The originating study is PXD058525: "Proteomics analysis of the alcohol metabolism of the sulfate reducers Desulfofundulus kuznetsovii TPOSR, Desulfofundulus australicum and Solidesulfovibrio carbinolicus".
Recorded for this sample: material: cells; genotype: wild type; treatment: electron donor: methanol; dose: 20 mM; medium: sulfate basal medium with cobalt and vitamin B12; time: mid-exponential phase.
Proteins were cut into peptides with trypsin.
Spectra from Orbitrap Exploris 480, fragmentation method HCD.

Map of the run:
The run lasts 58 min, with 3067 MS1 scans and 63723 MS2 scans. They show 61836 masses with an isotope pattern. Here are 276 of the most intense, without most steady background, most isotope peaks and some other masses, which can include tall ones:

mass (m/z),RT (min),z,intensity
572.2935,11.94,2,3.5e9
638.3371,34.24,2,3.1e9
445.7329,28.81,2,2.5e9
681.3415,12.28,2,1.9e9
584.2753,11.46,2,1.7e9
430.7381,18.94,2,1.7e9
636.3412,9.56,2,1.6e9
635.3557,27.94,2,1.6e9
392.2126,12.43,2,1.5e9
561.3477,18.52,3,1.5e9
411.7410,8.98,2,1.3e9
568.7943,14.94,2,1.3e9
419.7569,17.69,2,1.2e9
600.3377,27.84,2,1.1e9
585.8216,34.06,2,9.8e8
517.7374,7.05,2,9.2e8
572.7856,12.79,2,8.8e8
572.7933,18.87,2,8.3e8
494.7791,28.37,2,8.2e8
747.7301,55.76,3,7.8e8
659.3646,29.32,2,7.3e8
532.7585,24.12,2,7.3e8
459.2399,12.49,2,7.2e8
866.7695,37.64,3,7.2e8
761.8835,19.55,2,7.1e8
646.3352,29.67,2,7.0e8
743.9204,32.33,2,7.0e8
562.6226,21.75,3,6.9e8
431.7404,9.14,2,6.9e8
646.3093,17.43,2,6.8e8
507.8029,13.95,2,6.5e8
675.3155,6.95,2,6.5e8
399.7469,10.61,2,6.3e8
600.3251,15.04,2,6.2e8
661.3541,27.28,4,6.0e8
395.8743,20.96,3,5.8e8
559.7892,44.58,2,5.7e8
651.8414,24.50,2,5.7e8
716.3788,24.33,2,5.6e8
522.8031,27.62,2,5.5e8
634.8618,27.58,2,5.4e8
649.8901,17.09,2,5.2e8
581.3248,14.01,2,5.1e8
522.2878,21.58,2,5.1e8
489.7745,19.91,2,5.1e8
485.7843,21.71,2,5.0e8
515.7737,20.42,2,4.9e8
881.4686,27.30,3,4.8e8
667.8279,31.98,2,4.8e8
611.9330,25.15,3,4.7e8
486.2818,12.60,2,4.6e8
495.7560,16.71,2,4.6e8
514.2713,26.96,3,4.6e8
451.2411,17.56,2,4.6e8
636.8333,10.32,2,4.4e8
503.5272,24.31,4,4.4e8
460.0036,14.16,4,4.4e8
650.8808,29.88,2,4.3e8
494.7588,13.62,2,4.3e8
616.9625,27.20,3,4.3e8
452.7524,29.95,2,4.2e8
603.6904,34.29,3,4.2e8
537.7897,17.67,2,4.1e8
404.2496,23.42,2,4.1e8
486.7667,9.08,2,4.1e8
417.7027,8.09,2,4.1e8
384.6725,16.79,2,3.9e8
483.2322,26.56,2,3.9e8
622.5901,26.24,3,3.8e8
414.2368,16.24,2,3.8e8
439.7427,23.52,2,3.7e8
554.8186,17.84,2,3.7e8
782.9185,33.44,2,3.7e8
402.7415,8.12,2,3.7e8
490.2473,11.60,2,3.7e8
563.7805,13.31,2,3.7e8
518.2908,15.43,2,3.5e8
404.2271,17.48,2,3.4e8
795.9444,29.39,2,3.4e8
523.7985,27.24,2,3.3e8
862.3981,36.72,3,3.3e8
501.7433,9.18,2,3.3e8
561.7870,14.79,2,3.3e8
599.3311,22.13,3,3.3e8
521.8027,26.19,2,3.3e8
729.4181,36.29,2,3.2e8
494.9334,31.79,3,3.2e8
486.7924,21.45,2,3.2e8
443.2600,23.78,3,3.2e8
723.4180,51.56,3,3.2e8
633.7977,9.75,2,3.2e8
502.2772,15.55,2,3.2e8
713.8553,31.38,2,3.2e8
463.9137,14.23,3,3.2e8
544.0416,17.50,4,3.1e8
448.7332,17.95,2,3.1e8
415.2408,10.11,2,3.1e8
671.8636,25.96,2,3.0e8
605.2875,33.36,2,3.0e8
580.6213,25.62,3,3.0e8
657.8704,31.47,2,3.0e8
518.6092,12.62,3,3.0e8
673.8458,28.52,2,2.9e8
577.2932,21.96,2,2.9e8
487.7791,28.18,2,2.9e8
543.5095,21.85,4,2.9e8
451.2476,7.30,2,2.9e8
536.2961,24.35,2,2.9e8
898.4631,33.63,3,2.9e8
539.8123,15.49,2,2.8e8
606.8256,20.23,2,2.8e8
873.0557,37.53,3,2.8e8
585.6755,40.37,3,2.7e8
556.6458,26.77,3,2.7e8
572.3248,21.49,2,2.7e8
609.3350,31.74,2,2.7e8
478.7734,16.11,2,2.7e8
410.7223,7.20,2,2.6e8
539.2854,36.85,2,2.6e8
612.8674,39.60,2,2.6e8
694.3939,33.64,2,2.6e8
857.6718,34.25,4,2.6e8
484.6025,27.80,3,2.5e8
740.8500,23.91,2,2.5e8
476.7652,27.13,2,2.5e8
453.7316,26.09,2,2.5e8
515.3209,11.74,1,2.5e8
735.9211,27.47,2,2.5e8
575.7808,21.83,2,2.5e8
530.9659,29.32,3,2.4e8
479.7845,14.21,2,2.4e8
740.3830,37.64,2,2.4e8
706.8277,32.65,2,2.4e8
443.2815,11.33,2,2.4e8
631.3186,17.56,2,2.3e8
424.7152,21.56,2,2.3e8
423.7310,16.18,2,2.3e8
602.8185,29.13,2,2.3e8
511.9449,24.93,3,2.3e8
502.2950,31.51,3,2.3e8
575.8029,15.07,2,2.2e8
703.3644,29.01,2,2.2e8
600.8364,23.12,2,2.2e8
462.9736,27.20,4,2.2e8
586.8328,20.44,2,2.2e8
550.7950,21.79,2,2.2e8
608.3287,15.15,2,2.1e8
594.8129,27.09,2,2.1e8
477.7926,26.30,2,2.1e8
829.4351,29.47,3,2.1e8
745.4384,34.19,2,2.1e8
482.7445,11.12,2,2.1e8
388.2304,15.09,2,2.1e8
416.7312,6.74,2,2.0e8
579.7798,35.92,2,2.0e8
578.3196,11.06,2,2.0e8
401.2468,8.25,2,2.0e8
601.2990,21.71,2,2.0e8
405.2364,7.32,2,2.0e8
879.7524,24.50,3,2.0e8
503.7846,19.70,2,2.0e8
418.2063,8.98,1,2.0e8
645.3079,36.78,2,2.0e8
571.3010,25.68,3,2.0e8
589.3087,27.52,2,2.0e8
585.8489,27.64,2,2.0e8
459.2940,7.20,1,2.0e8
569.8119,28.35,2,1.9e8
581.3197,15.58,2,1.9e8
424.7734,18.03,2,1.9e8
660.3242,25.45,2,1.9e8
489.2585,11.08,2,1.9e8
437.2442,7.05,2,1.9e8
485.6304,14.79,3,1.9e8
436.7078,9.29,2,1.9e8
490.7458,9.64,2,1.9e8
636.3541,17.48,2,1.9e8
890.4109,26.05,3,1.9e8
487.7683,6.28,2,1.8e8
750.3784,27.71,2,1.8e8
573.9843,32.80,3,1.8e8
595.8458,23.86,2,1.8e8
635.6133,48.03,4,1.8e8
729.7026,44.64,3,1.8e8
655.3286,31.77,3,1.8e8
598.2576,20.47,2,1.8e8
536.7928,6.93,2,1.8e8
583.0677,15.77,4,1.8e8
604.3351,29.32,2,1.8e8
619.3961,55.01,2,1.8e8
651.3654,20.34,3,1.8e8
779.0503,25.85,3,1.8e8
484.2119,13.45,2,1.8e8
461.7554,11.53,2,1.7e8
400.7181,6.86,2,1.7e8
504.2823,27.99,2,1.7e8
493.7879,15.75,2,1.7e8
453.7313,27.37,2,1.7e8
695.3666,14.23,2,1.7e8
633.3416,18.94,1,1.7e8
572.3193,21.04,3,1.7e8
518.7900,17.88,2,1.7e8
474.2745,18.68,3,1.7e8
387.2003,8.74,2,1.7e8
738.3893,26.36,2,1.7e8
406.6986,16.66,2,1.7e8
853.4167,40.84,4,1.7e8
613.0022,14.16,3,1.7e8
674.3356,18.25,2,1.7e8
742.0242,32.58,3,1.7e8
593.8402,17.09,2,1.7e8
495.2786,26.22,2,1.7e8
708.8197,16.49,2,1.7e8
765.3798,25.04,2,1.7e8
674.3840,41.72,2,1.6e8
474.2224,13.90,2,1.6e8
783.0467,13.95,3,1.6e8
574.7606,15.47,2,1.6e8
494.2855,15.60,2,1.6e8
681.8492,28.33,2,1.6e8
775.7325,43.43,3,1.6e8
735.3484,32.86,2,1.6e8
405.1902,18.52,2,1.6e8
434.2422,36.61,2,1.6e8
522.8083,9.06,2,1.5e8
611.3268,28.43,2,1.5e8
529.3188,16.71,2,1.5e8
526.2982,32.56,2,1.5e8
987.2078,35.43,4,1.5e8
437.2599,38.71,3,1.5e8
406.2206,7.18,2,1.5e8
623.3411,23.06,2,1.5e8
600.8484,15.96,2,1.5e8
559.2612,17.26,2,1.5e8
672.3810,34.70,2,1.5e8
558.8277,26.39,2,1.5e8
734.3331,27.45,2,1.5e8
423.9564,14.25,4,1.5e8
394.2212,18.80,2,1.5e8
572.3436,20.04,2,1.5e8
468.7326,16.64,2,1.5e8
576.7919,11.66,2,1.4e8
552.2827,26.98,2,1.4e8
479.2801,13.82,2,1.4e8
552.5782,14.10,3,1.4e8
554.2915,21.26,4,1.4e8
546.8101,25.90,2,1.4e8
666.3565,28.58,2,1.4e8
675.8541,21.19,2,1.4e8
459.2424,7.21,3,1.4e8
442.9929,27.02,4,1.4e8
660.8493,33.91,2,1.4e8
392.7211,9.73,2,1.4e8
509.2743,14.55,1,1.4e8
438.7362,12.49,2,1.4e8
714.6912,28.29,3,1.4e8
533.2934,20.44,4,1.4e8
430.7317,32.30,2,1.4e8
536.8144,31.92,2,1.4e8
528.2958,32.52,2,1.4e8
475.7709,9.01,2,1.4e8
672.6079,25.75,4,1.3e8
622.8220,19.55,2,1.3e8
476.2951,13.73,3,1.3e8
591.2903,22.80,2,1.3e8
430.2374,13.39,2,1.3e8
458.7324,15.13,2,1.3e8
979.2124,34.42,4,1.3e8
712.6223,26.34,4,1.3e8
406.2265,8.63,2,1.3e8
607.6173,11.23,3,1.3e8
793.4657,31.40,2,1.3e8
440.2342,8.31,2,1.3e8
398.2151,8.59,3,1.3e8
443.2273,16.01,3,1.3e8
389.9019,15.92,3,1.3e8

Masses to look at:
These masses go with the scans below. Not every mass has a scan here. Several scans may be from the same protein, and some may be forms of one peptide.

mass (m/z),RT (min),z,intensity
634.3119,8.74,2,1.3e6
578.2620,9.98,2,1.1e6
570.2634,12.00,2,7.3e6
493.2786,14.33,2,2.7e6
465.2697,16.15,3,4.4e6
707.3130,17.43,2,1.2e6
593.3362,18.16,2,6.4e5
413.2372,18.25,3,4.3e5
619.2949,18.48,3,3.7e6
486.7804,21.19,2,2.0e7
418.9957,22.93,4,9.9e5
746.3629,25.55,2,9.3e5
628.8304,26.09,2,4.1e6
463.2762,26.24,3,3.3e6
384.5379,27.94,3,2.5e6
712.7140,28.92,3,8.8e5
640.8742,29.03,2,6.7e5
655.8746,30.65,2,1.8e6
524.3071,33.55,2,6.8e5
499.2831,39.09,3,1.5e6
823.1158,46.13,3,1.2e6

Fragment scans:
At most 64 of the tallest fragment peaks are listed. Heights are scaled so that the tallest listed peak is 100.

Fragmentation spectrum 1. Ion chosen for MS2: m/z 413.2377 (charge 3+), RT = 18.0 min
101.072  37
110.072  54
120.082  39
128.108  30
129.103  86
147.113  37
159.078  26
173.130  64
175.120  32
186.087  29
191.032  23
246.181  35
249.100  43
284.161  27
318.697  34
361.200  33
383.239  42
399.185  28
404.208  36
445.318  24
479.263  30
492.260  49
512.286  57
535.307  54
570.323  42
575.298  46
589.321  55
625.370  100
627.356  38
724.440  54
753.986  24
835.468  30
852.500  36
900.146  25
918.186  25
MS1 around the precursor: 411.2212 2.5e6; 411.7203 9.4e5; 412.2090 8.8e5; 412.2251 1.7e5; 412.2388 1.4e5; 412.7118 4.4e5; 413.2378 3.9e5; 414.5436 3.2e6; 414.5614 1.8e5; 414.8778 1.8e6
Ranking: {"VTGQQVLEHVK": "99%"}
Ion assignments:
mz,ion
147.113,y1
246.181,y2
383.239,y3
512.286,y4
625.370,y5
724.440,y6
852.500,y7
129.103,y1-H2O
835.468,y7-NH3
173.130,a2
479.263,int VLEH
101.072,imm Q
110.072,imm H

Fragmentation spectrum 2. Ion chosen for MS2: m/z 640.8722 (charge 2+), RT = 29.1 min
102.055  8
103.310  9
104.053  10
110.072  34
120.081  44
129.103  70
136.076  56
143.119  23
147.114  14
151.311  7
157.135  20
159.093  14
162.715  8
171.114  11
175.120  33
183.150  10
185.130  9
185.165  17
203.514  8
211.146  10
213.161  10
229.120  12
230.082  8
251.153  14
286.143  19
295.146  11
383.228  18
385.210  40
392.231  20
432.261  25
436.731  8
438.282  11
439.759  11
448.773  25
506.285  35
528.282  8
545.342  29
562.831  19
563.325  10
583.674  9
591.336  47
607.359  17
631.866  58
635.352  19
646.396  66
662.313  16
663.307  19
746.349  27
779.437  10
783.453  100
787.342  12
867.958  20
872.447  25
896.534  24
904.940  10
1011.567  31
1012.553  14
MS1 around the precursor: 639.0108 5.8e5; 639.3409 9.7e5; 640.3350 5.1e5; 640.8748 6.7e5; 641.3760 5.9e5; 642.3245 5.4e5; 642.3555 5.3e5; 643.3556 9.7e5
Ranking: {"VGLDLHTISGIR": "99%"}
Ion assignments:
mz,ion
175.120,y1
432.261,y4
545.342,y5
646.396,y6
783.453,y7
392.231,y7^2
896.534,y8
448.773,y8^2
1011.567,y9
506.285,y9^2
562.831,y10^2
591.336,y11^2
385.210,b4
635.352,b6
383.228,y7-H2O^2
439.759,y8-H2O^2
129.103,a2
607.359,a6
631.866,precursor-H2O^2
143.119,int GL-CO
171.114,int GL
229.120,int LD
251.153,int LH
286.143,int GLD
110.072,imm H

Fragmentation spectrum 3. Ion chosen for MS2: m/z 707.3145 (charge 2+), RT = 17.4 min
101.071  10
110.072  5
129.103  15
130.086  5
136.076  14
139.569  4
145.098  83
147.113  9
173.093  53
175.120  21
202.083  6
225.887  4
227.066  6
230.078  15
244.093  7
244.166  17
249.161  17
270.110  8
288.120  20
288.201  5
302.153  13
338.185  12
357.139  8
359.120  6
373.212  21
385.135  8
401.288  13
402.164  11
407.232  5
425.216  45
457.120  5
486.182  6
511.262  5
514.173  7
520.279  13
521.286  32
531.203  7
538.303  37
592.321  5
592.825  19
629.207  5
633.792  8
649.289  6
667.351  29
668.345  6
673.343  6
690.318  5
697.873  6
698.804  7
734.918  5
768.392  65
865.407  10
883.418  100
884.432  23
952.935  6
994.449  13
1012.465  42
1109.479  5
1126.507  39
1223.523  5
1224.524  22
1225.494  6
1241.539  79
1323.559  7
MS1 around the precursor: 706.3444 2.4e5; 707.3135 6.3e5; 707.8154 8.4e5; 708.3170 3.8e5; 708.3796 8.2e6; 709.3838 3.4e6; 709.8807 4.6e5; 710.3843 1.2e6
Ranking: {"TADNEDTELSYR": "99%"}
Ion assignments:
mz,ion
175.120,y1
338.185,y2
425.216,y3
538.303,y4
667.351,y5
768.392,y6
883.418,y7
1012.465,y8
1126.507,y9
1241.539,y10
173.093,b2
288.120,b3
402.164,b4
531.203,b5
865.407,y7-H2O
994.449,y8-H2O
1109.479,y9-NH3
1223.523,y10-H2O
1224.524,y10-NH3
270.110,b3-H2O
385.135,b4-NH3
514.173,b5-NH3
629.207,b6-NH3
145.098,a2
698.804,precursor-NH3^2
202.083,int DN-CO
230.078,int DN
244.093,int NE
359.120,int DNE
136.076,imm Y

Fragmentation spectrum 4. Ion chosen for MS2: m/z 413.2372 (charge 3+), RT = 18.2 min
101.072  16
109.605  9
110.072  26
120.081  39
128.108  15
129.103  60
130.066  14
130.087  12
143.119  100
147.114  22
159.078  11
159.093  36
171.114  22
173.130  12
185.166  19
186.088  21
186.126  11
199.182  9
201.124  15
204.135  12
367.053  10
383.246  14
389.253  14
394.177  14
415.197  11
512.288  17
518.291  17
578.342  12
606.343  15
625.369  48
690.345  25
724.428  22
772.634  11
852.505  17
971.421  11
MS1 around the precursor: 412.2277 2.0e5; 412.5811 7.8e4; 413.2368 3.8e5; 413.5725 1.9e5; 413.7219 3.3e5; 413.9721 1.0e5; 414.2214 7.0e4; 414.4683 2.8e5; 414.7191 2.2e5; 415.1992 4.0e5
The same precursor as scan 1 and at about the same time. Recurring here: that scan's y1, y3, y4, y5, y6 and y7.
Ranking: {"VTGQQVLEHVK": "99%"}
Ion assignments:
mz,ion
147.114,y1
383.246,y3
512.288,y4
625.369,y5
724.428,y6
852.505,y7
201.124,b2
129.103,y1-H2O
130.087,y1-NH3
173.130,a2
415.197,int TGQQ
101.072,imm Q
110.072,imm H

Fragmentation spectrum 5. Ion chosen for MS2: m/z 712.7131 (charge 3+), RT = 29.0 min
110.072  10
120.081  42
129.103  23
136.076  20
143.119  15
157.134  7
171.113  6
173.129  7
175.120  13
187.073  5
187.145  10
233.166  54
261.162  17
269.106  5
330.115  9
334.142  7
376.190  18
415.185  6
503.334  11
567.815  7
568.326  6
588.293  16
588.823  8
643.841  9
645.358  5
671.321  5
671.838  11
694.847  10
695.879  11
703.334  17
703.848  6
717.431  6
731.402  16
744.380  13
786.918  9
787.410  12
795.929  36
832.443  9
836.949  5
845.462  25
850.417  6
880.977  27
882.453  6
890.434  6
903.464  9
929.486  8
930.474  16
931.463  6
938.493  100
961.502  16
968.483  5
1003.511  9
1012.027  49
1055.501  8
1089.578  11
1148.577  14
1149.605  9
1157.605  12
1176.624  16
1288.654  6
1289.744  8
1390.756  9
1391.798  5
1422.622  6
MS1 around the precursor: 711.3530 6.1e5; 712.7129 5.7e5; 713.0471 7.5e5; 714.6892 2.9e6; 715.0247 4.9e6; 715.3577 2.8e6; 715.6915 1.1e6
Ranking: {"IFDAVEATLSKEDVDTVKR": "99%"}
Ion assignments:
mz,ion
175.120,y1
503.334,y4
717.431,y6
961.502,y8
1176.624,y10
588.823,y10^2
645.358,y11^2
1390.756,y12
695.879,y12^2
731.402,y13^2
795.929,y14^2
845.462,y15^2
880.977,y16^2
938.493,y17^2
1012.027,y18^2
261.162,b2
376.190,b3
786.918,y14-H2O^2
787.410,y14-NH3^2
836.949,y15-NH3^2
929.486,y17-H2O^2
1003.511,y18-NH3^2
643.841,b12-H2O^2
233.166,a2
143.119,int AV-CO
171.113,int AV
187.073,int DA
334.142,int FDA
415.185,int DAVE
120.081,imm F

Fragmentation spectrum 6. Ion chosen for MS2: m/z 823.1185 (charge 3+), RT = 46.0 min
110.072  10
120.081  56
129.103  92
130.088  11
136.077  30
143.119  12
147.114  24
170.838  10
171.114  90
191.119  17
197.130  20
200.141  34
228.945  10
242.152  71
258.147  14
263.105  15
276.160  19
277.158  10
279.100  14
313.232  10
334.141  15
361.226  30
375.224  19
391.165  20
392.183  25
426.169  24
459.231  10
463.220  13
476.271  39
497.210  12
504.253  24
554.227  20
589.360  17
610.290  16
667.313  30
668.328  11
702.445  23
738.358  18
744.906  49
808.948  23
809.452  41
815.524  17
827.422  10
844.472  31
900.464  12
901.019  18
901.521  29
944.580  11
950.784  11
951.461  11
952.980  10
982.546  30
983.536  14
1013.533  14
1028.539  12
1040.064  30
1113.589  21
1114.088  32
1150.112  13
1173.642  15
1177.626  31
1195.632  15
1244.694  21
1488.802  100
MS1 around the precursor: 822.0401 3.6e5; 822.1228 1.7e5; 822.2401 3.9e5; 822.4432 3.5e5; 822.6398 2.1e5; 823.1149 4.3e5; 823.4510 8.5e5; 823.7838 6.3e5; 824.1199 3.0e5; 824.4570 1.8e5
Ranking: {"IGAFDYIAKPFANDELLLTVEK": "99%"}
Ion assignments:
mz,ion
147.114,y1
276.160,y2
375.224,y3
476.271,y4
589.360,y5
702.445,y6
815.524,y7
944.580,y8
1173.642,y10
1244.694,y11
1488.802,y13
744.906,y13^2
808.948,y14^2
844.472,y15^2
901.019,y16^2
982.546,y17^2
1040.064,y18^2
1113.589,y19^2
1177.626,y21^2
171.114,b2
242.152,b3
504.253,b5
667.313,b6
129.103,y1-H2O
130.088,y1-NH3
258.147,y2-H2O
143.119,a2
200.141,int AK
263.105,int FD
277.158,int YI
279.100,int DY
334.141,int AFD
391.165,int GAFD
392.183,int DYI
426.169,int FDY
463.220,int DYIA
497.210,int AFDY
120.081,imm F
136.077,imm Y
809.452,y14^2 M+1
901.521,y16^2 M+1
1114.088,y19^2 M+1

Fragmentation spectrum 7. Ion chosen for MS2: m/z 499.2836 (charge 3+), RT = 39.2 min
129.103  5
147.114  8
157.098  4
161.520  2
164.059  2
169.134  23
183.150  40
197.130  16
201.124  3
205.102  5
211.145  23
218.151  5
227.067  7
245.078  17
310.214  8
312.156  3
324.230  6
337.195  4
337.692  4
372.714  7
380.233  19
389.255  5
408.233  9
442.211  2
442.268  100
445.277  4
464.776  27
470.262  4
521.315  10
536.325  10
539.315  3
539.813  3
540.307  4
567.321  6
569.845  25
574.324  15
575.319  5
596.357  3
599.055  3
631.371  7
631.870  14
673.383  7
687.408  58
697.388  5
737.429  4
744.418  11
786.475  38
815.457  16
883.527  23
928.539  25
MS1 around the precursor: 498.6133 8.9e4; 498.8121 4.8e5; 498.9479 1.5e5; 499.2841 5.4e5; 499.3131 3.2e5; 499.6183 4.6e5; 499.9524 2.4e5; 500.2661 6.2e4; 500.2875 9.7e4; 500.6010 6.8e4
Ranking: {"EDIPILAAHFLTR": "99%"}
Ion assignments:
mz,ion
389.255,y3
536.325,y4
673.383,y5
337.195,y5^2
744.418,y6
372.714,y6^2
815.457,y7
408.233,y7^2
928.539,y8
464.776,y8^2
521.315,y9^2
569.845,y10^2
380.233,y10^3
245.078,b2
227.067,b2-H2O
324.230,int IPI

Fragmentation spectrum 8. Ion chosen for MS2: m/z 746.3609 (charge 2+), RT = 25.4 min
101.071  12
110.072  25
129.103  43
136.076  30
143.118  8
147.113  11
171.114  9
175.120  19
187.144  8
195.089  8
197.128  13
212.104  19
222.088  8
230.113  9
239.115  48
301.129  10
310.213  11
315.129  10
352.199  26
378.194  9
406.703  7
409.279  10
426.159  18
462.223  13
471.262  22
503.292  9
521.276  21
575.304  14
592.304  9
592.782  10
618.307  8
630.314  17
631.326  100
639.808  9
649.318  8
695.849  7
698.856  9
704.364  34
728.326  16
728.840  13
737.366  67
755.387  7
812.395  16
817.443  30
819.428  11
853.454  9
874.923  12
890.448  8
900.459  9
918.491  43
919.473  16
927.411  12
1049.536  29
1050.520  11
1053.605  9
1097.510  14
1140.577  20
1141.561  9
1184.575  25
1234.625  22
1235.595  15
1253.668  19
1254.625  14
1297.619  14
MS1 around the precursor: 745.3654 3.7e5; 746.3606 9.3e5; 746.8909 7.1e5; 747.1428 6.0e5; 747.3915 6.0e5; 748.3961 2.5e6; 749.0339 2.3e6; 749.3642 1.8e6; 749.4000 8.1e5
Ranking: {"QEGQMTIEITGER": "99%"}
Ion assignments:
mz,ion
175.120,y1
462.223,y4
575.304,y5
704.364,y6
817.443,y7
918.491,y8
1049.536,y9
1234.625,y11
315.129,b3
426.159,b4-NH3
101.071,a1
230.113,a2
737.366,precursor-H2O^2

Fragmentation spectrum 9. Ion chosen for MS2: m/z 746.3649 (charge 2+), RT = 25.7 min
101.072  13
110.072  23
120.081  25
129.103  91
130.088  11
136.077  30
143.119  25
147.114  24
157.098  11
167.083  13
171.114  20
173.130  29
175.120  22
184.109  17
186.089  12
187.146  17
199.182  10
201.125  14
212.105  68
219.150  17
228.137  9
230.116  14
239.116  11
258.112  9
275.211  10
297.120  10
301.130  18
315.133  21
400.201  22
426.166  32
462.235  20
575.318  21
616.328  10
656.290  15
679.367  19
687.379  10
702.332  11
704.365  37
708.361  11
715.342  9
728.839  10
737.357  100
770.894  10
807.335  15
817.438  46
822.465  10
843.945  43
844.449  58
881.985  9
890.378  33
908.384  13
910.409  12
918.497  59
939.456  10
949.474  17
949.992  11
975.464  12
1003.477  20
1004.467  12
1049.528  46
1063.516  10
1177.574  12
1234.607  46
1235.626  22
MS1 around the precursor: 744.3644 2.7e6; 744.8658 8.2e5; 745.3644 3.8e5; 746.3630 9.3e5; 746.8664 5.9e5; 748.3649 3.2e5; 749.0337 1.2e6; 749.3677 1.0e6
The same precursor as scan 8 and at about the same time. Shared peaks include scan 8's y1, y4, y5, y6, y7, y8, y9 and y11.
Ranking: {"QEGQMTIEITGER": "99%"}
Ion assignments:
mz,ion
175.120,y1
462.235,y4
575.318,y5
704.365,y6
817.438,y7
918.497,y8
1049.528,y9
1177.574,y10
1234.607,y11
258.112,b2
315.133,b3
297.120,b3-H2O
426.166,b4-NH3
101.072,a1
230.116,a2
737.357,precursor-H2O^2

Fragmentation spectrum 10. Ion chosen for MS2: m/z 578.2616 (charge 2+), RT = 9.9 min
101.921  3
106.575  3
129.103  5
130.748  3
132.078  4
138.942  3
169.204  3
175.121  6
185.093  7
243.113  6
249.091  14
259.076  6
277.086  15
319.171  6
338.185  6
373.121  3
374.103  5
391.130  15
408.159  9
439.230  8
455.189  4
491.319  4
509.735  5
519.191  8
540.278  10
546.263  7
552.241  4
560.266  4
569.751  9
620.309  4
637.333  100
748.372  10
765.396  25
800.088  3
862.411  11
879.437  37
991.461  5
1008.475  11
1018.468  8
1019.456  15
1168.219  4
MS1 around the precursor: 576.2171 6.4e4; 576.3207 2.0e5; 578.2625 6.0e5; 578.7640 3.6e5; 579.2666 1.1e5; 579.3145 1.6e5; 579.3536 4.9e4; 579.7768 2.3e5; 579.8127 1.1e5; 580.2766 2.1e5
Ranking: {"M(+15.99)ENQPTTYR": "99%"}
Ion assignments:
mz,ion
175.121,y1
338.185,y2
439.230,y3
540.278,y4
637.333,y5
319.171,y5^2
765.396,y6
879.437,y7
1008.475,y8
277.086,b2
391.130,b3
519.191,b4
620.309,y5-NH3
748.372,y6-NH3
862.411,y7-NH3
991.461,y8-NH3
259.076,b2-H2O
373.121,b3-H2O
374.103,b3-NH3
455.189,b4-CH4SO
552.241,b5-CH4SO
249.091,a2
546.263,precursor-CH4SO^2
569.751,precursor-NH3^2

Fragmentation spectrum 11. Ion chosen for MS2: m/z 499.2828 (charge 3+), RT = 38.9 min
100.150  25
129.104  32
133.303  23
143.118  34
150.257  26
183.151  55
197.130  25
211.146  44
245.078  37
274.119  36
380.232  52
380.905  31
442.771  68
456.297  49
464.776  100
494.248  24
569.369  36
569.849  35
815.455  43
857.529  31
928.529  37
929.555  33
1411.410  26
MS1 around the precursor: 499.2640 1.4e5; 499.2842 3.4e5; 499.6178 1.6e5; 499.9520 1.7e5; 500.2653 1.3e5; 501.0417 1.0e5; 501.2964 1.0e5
The same precursor as scan 7 and at about the same time. The peaks in common include that scan's b2, y7, y8, y8^2, y10^2 and y10^3.
Ranking: {"EDIPILAAHFLTR": "90%"}
Ion assignments:
mz,ion
815.455,y7
928.529,y8
464.776,y8^2
569.849,y10^2
380.232,y10^3
245.078,b2

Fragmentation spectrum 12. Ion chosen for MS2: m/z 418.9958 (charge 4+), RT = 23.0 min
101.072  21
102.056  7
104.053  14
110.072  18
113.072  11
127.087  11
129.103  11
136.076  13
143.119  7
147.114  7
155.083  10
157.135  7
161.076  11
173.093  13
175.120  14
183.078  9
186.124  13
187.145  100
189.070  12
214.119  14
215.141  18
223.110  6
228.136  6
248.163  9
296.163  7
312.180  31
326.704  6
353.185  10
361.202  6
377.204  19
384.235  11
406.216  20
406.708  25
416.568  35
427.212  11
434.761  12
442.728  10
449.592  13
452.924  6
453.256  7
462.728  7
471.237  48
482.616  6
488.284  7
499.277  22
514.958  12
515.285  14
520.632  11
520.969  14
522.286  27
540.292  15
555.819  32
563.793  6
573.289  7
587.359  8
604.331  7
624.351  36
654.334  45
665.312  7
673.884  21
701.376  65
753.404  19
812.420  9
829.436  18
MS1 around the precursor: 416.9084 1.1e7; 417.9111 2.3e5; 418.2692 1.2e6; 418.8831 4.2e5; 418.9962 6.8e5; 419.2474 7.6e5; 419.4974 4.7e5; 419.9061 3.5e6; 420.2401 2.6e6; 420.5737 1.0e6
Ranking: {"LNVVHIETPPLRER": "98%"}
Ion assignments:
mz,ion
175.120,y1
384.235,y6^2
434.761,y7^2
499.277,y8^2
555.819,y9^2
624.351,y10^2
416.568,y10^3
673.884,y11^2
449.592,y11^3
482.616,y12^3
520.632,y13^3
228.136,b2
326.704,y5-H2O^2
296.163,int TPP
102.056,imm E
110.072,imm H
520.969,y13^3 M+1

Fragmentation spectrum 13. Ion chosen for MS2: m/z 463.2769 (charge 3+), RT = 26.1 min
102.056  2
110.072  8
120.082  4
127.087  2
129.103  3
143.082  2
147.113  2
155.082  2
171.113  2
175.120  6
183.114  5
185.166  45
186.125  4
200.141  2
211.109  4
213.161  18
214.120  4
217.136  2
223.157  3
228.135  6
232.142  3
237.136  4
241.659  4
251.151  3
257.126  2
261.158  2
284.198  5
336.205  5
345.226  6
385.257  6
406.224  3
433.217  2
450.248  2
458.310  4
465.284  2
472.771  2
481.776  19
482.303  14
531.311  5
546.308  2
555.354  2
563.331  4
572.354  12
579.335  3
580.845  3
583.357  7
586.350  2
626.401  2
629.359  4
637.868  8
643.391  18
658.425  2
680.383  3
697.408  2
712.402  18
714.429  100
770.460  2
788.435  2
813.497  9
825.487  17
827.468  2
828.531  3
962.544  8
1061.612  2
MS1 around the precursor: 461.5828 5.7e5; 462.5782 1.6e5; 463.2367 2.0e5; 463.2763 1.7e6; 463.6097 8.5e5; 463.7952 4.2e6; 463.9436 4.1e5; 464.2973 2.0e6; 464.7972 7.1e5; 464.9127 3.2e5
Against scan 12, this peptide measures about 285.15 Da lighter. Shared peaks include scan 12's b2 and y1. Shifted by that mass, divided by the ion's charge: that scan's y6^2 to 241.659 (y4^2 here), y10^2 to 481.776 (y8^2 here), y11^2 to 531.311 (y9^2 here).
Ranking: {"LNVVHIETPPLR": "99%"}
Ion assignments:
mz,ion
175.120,y1
385.257,y3
241.659,y4^2
583.357,y5
712.402,y6
825.487,y7
962.544,y8
481.776,y8^2
1061.612,y9
531.311,y9^2
580.845,y10^2
637.868,y11^2
228.135,b2
563.331,b5
465.284,y4-NH3
472.771,y8-H2O^2
629.359,y11-NH3^2
211.109,b2-NH3
546.308,b5-NH3
788.435,b7-NH3
200.141,a2
336.205,int VVH
450.248,int NVVH
102.056,imm E
110.072,imm H

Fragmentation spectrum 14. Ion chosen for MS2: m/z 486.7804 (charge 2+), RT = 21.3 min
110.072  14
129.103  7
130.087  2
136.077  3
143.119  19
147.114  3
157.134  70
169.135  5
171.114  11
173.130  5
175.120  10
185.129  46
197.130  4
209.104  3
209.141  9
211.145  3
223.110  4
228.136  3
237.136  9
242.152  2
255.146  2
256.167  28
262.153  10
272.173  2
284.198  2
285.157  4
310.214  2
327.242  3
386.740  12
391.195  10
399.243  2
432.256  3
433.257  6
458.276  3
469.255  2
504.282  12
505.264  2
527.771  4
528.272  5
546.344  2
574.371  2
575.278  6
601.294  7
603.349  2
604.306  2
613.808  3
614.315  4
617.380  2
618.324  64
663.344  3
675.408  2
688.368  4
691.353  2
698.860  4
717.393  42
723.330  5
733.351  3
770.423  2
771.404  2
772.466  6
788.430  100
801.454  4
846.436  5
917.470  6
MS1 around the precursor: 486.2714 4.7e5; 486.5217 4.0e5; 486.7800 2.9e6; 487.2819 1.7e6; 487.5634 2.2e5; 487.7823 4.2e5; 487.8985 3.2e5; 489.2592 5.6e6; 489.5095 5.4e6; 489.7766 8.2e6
Ranking: {"ALAVNLESR": "99%"}
Ion assignments:
mz,ion
175.120,y1
262.153,y2
391.195,y3
504.282,y4
618.324,y5
717.393,y6
788.430,y7
185.129,b2
256.167,b3
601.294,y5-NH3
770.423,y7-H2O
771.404,y7-NH3
157.134,a2
143.119,int AV-CO
171.114,int AV
228.136,int NL
284.198,int LAV
285.157,int AVN

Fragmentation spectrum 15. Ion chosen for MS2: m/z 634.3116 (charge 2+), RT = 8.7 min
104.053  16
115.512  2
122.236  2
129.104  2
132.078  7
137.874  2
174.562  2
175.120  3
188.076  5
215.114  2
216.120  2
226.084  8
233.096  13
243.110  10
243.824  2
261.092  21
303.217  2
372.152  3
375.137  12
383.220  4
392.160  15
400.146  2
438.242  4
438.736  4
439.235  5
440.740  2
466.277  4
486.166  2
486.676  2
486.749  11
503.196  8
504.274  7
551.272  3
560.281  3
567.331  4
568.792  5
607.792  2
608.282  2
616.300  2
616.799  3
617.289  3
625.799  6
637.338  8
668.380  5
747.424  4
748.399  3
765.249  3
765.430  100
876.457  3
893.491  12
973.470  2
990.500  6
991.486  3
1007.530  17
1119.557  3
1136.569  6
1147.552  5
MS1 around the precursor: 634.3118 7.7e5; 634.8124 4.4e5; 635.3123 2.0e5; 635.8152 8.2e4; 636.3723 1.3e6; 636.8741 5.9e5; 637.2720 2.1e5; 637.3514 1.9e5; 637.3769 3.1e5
Ranking: {"MENQPTTYRK": "99%"}
Ion assignments:
mz,ion
303.217,y2
466.277,y3
567.331,y4
668.380,y5
765.430,y6
383.220,y6^2
893.491,y7
1007.530,y8
504.274,y8^2
1136.569,y9
568.792,y9^2
261.092,b2
375.137,b3
503.196,b4
129.104,y1-H2O
747.424,y6-H2O
748.399,y6-NH3
876.457,y7-NH3
438.242,y7-H2O^2
438.736,y7-NH3^2
990.500,y8-NH3
1119.557,y9-NH3
560.281,y9-NH3^2
486.166,b4-NH3
233.096,a2
625.799,precursor-NH3^2
215.114,int NQ-CO
243.110,int NQ
372.152,int ENQ
104.053,imm M

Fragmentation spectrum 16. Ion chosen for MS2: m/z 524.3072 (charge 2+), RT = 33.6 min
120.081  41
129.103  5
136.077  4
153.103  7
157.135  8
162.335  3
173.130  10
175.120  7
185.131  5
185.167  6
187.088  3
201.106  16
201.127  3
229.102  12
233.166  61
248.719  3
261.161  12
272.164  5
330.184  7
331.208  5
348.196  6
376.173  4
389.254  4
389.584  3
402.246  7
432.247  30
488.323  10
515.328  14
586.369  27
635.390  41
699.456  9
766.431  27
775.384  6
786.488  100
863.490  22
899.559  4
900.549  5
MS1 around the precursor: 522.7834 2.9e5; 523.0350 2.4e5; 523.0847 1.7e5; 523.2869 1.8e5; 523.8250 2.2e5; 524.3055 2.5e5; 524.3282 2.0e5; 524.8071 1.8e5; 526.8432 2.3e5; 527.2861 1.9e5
Ranking: {"LAPMFVTLR": "99%"}
Ion assignments:
mz,ion
175.120,y1
389.254,y3
488.323,y4
635.390,y5
766.431,y6
863.490,y7
432.247,y7^2
185.131,b2
157.135,a2
376.173,int PMF
120.081,imm F
Likely co-fragmented peptide: FISLALAGVR, charge 2, m/z 523.82; its peaks: b2 261.161, b3 348.196, y4 402.246, y6 586.369, y7 699.456, y8 786.488

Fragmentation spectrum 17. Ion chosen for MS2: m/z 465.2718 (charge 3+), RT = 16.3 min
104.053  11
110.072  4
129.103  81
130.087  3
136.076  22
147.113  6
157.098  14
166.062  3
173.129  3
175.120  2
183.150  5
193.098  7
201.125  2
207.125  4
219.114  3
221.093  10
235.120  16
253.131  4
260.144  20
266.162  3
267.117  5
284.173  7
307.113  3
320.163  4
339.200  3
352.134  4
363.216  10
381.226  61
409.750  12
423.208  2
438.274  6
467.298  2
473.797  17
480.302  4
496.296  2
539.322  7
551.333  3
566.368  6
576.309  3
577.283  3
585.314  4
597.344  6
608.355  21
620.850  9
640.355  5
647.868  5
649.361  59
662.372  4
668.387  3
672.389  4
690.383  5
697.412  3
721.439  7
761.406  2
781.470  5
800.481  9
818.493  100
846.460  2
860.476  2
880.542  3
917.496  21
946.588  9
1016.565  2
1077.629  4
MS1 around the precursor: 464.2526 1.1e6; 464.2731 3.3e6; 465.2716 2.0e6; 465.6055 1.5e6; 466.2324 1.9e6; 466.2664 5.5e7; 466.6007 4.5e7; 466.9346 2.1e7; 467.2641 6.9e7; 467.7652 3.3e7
Relative to scan 1, the neutral mass is about 156.10 Da heavier. Moved by the same mass: scan 1's y4 to 668.387 (y5 here), y5 to 781.470 (y6 here), y6 to 880.542 (y7 here).
Ranking: {"VTGQQVLEHVKR": "90%"}
Ion assignments:
mz,ion
175.120,y1
668.387,y5
781.470,y6
880.542,y7
597.344,y10^2
647.868,y11^2
201.125,b2
496.296,y8-NH3^2
173.129,a2
110.072,imm H
Likely co-fragmented peptide: VGYMKPIGAVPHK, charge 3, m/z 466.27; its peaks: y1 147.113, b2 157.098, y2 284.173, b3 320.163, y3 381.226, y5 551.333, y6 608.355, y7 721.439, y8 818.493, b8 846.460, b9 917.496, y9 946.588, b10 1016.565, y10 1077.629

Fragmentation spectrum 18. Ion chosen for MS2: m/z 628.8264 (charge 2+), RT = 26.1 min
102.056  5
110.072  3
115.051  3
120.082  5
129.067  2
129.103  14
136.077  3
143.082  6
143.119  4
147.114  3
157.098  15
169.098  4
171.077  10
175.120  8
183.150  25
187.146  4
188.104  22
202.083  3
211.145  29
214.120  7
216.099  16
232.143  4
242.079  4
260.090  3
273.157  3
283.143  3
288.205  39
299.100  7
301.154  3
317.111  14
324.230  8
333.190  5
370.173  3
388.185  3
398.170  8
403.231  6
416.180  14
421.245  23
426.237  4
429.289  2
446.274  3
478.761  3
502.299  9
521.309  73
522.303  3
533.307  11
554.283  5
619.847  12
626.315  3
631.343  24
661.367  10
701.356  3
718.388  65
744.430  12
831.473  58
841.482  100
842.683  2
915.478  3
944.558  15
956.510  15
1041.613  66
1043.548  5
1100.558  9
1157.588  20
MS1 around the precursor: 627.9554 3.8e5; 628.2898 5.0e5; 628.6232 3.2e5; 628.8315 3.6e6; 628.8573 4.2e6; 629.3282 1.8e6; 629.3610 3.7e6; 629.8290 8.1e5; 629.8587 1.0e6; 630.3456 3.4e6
Ranking: {"VGGSDPIEVDIR": "90%"}
Ion assignments:
mz,ion
175.120,y1
288.205,y2
403.231,y3
502.299,y4
631.343,y5
744.430,y6
841.482,y7
421.245,y7^2
956.510,y8
478.761,y8^2
1043.548,y9
1100.558,y10
1157.588,y11
157.098,b2
214.120,b3
301.154,b4
416.180,b5
626.315,b7
283.143,b4-H2O
398.170,b5-H2O
129.103,a2
273.157,a4
388.185,a5
202.083,int GGS
242.079,int GSD-H2O
260.090,int GSD
317.111,int GGSD
554.283,int PIEVD
102.056,imm E

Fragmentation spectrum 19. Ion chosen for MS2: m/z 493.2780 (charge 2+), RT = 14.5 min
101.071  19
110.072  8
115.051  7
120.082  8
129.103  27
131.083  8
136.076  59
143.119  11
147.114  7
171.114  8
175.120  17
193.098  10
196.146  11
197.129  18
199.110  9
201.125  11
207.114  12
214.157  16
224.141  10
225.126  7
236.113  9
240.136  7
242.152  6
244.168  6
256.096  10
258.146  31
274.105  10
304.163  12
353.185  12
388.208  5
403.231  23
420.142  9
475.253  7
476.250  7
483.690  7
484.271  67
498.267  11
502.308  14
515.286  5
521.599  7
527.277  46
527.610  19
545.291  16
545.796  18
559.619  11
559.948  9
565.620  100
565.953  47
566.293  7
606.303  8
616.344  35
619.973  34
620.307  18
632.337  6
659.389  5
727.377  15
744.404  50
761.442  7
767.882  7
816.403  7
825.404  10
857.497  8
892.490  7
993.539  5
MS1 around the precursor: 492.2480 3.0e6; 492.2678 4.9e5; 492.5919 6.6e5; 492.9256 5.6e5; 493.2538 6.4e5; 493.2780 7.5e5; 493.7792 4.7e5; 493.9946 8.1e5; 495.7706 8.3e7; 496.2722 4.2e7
Ranking: {"QLQNVVER": "99%"}
Ion assignments:
mz,ion
175.120,y1
304.163,y2
403.231,y3
502.308,y4
616.344,y5
744.404,y6
857.497,y7
242.152,b2
727.377,y6-NH3
224.141,b2-H2O
225.126,b2-NH3
353.185,b3-NH3
566.293,b5-NH3
101.071,a1
214.157,a2
484.271,precursor-H2O^2

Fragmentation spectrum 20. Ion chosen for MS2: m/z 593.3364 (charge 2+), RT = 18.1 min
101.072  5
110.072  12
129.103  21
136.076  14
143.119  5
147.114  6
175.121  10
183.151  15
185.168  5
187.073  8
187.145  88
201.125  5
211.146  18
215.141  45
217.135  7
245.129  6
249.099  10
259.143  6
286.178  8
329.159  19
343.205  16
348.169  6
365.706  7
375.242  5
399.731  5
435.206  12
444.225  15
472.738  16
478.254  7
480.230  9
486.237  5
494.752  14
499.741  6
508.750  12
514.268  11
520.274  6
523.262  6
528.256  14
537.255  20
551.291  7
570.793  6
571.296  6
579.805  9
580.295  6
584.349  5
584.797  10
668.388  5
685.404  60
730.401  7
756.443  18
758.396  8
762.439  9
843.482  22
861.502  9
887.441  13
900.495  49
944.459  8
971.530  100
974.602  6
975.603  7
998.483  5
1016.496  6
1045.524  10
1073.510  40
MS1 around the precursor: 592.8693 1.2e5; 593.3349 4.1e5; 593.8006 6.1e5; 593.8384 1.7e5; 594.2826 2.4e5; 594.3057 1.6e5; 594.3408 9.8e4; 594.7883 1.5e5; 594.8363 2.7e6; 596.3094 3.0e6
Ranking: {"TLAGSAPNVTVR": "99%"}
Ion assignments:
mz,ion
175.121,y1
375.242,y3
685.404,y6
343.205,y6^2
756.443,y7
843.482,y8
900.495,y9
971.530,y10
215.141,b2
286.178,b3
187.145,a2
201.125,int VT

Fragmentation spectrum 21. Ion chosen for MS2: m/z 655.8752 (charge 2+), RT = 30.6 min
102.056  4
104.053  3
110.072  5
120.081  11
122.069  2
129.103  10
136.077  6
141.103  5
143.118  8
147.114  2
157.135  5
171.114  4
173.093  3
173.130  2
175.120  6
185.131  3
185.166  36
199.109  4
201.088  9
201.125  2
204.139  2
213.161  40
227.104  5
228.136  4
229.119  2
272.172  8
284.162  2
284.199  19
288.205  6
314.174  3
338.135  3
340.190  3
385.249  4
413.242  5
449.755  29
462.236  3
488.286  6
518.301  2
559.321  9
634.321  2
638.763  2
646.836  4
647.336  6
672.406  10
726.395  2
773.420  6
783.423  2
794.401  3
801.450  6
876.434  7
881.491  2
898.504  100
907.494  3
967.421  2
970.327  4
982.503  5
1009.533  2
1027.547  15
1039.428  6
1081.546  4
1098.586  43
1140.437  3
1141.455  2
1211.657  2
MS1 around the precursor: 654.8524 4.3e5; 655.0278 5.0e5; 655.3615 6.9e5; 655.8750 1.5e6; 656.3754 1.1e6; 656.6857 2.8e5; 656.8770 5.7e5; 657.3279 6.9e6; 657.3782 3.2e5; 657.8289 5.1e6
Ranking: {"VLAEPELAAELR": "99%"}
Ion assignments:
mz,ion
175.120,y1
288.205,y2
488.286,y4
559.321,y5
672.406,y6
801.450,y7
898.504,y8
449.755,y8^2
1027.547,y9
1098.586,y10
213.161,b2
284.199,b3
413.242,b4
1009.533,y9-H2O
185.166,a2
385.249,a4
157.135,int LA-CO
173.093,int AE-CO
185.131,int LA
199.109,int EP-CO
201.088,int AE
227.104,int EP
314.174,int LAE
340.190,int PEL
102.056,imm E

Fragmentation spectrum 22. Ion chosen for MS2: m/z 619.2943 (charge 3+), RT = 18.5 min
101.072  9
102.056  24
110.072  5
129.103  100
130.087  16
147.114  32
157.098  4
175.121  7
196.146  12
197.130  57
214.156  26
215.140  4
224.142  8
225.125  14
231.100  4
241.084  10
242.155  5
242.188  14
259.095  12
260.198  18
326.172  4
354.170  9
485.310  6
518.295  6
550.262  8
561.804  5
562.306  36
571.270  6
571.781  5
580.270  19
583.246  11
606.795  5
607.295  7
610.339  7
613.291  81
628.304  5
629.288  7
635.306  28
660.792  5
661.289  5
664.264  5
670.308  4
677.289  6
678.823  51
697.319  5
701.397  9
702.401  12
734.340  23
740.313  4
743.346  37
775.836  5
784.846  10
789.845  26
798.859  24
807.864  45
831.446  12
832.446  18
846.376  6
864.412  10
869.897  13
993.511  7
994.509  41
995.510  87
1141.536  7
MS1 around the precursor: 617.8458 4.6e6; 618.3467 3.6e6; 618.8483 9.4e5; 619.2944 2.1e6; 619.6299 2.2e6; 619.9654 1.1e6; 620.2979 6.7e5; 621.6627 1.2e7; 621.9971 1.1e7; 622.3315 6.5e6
Ranking: unidentified

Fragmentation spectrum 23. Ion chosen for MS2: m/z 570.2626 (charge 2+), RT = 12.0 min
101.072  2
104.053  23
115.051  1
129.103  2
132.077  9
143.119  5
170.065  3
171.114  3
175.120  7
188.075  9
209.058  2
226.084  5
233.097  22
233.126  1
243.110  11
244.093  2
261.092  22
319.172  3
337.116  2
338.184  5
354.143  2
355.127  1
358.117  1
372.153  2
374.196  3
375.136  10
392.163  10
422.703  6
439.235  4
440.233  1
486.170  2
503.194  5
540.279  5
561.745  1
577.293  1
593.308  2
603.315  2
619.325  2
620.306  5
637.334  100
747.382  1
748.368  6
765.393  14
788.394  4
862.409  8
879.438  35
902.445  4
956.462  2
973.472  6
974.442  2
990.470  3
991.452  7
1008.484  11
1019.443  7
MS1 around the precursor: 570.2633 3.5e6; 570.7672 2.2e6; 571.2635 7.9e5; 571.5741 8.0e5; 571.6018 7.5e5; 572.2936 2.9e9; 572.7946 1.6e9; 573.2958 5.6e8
Against scan 10, this peptide measures about 16.00 Da lighter. Recurring here: scan 10's y2, y3, y4, y5, y5^2, y6, y7 and y8. Shifted by that mass: that scan's b2 to 261.092, b3 to 375.136, b4 to 503.194.
Ranking: {"MENQPTTYR": "99%"}
Ion assignments:
mz,ion
175.120,y1
338.184,y2
439.235,y3
540.279,y4
637.334,y5
319.172,y5^2
765.393,y6
879.438,y7
1008.484,y8
261.092,b2
375.136,b3
503.194,b4
619.325,y5-H2O
620.306,y5-NH3
747.382,y6-H2O
748.368,y6-NH3
374.196,y6-H2O^2
862.409,y7-NH3
990.470,y8-H2O
991.452,y8-NH3
486.170,b4-NH3
233.097,a2
561.745,precursor-NH3^2
226.084,int EN-H2O
243.110,int NQ
244.093,int EN
354.143,int ENQ-H2O
372.153,int ENQ
101.072,imm Q
104.053,imm M

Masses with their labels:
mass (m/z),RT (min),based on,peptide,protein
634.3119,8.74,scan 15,MENQPTTYRK,(Fe-S)-binding protein (A0A4V0YQV9)
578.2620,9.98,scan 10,M(+15.99)ENQPTTYR,(Fe-S)-binding protein (A0A4V0YQV9)
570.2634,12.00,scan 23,MENQPTTYR,(Fe-S)-binding protein (A0A4V0YQV9)
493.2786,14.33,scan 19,QLQNVVER,Sigma-54-dependent Fis family transcriptional regulator (A0A4P6HPX4)
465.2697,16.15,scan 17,VTGQQVLEHVKR,Sigma-54-dependent Fis family transcriptional regulator (A0A4P6HPX4)
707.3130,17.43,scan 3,TADNEDTELSYR,Glycosyltransferase (A0A4P6HR33)
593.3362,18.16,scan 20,TLAGSAPNVTVR,Glycosyltransferase (A0A4P6HR33)
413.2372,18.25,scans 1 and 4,VTGQQVLEHVK,Sigma-54-dependent Fis family transcriptional regulator (A0A4P6HPX4)
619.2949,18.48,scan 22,unknown,-
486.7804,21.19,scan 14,ALAVNLESR,(Fe-S)-binding protein (A0A4V0YQV9)
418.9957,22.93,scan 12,LNVVHIETPPLRER,Sigma-54-dependent Fis family transcriptional regulator (A0A4P6HPX4)
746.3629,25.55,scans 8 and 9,QEGQMTIEITGER,(Fe-S)-binding protein (A0A4V0YQV9)
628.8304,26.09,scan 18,VGGSDPIEVDIR,Sigma-54-dependent Fis family transcriptional regulator (A0A4P6HPX4)
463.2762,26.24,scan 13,LNVVHIETPPLR,Sigma-54-dependent Fis family transcriptional regulator (A0A4P6HPX4)
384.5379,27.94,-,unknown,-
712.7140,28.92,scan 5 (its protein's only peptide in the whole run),IFDAVEATLSKEDVDTVKR,Uncharacterized protein (A0A4P6HSP8) (rests on one peptide)
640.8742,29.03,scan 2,VGLDLHTISGIR,Glycosyltransferase (A0A4P6HR33)
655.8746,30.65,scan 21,VLAEPELAAELR,Glycosyltransferase (A0A4P6HR33)
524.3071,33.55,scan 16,LAPMFVTLR,Glycosyltransferase (A0A4P6HR33)
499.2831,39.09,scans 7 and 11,EDIPILAAHFLTR,Sigma-54-dependent Fis family transcriptional regulator (A0A4P6HPX4)
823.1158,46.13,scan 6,IGAFDYIAKPFANDELLLTVEK,Sigma-54-dependent Fis family transcriptional regulator (A0A4P6HPX4)

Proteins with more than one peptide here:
- Scans 1, 4, 6, 7, 11, 12, 13, 17, 18 and 19: 8 peptides of Sigma-54-dependent Fis family transcriptional regulator (C3Y92_19785, A0A4P6HPX4, Solidesulfovibrio carbinolicus). These scans cover residues 59-70, 95-116, 267-278, 304-317, 319-331 and 362-369 of its 457 residues.
- Scans 2, 3, 16, 20 and 21: 5 peptides of Glycosyltransferase (C3Y92_18900, A0A4P6HR33, Solidesulfovibrio carbinolicus). These scans cover residues 173-184, 298-306, 339-350, 387-398 and 669-680 of its 713 residues.
- Scans 8, 9, 10, 14, 15 and 23: 4 peptides of (Fe-S)-binding protein (C3Y92_10680, A0A4V0YQV9, Solidesulfovibrio carbinolicus). These scans cover residues 1-10, 48-60 and 105-113 of its 146 residues.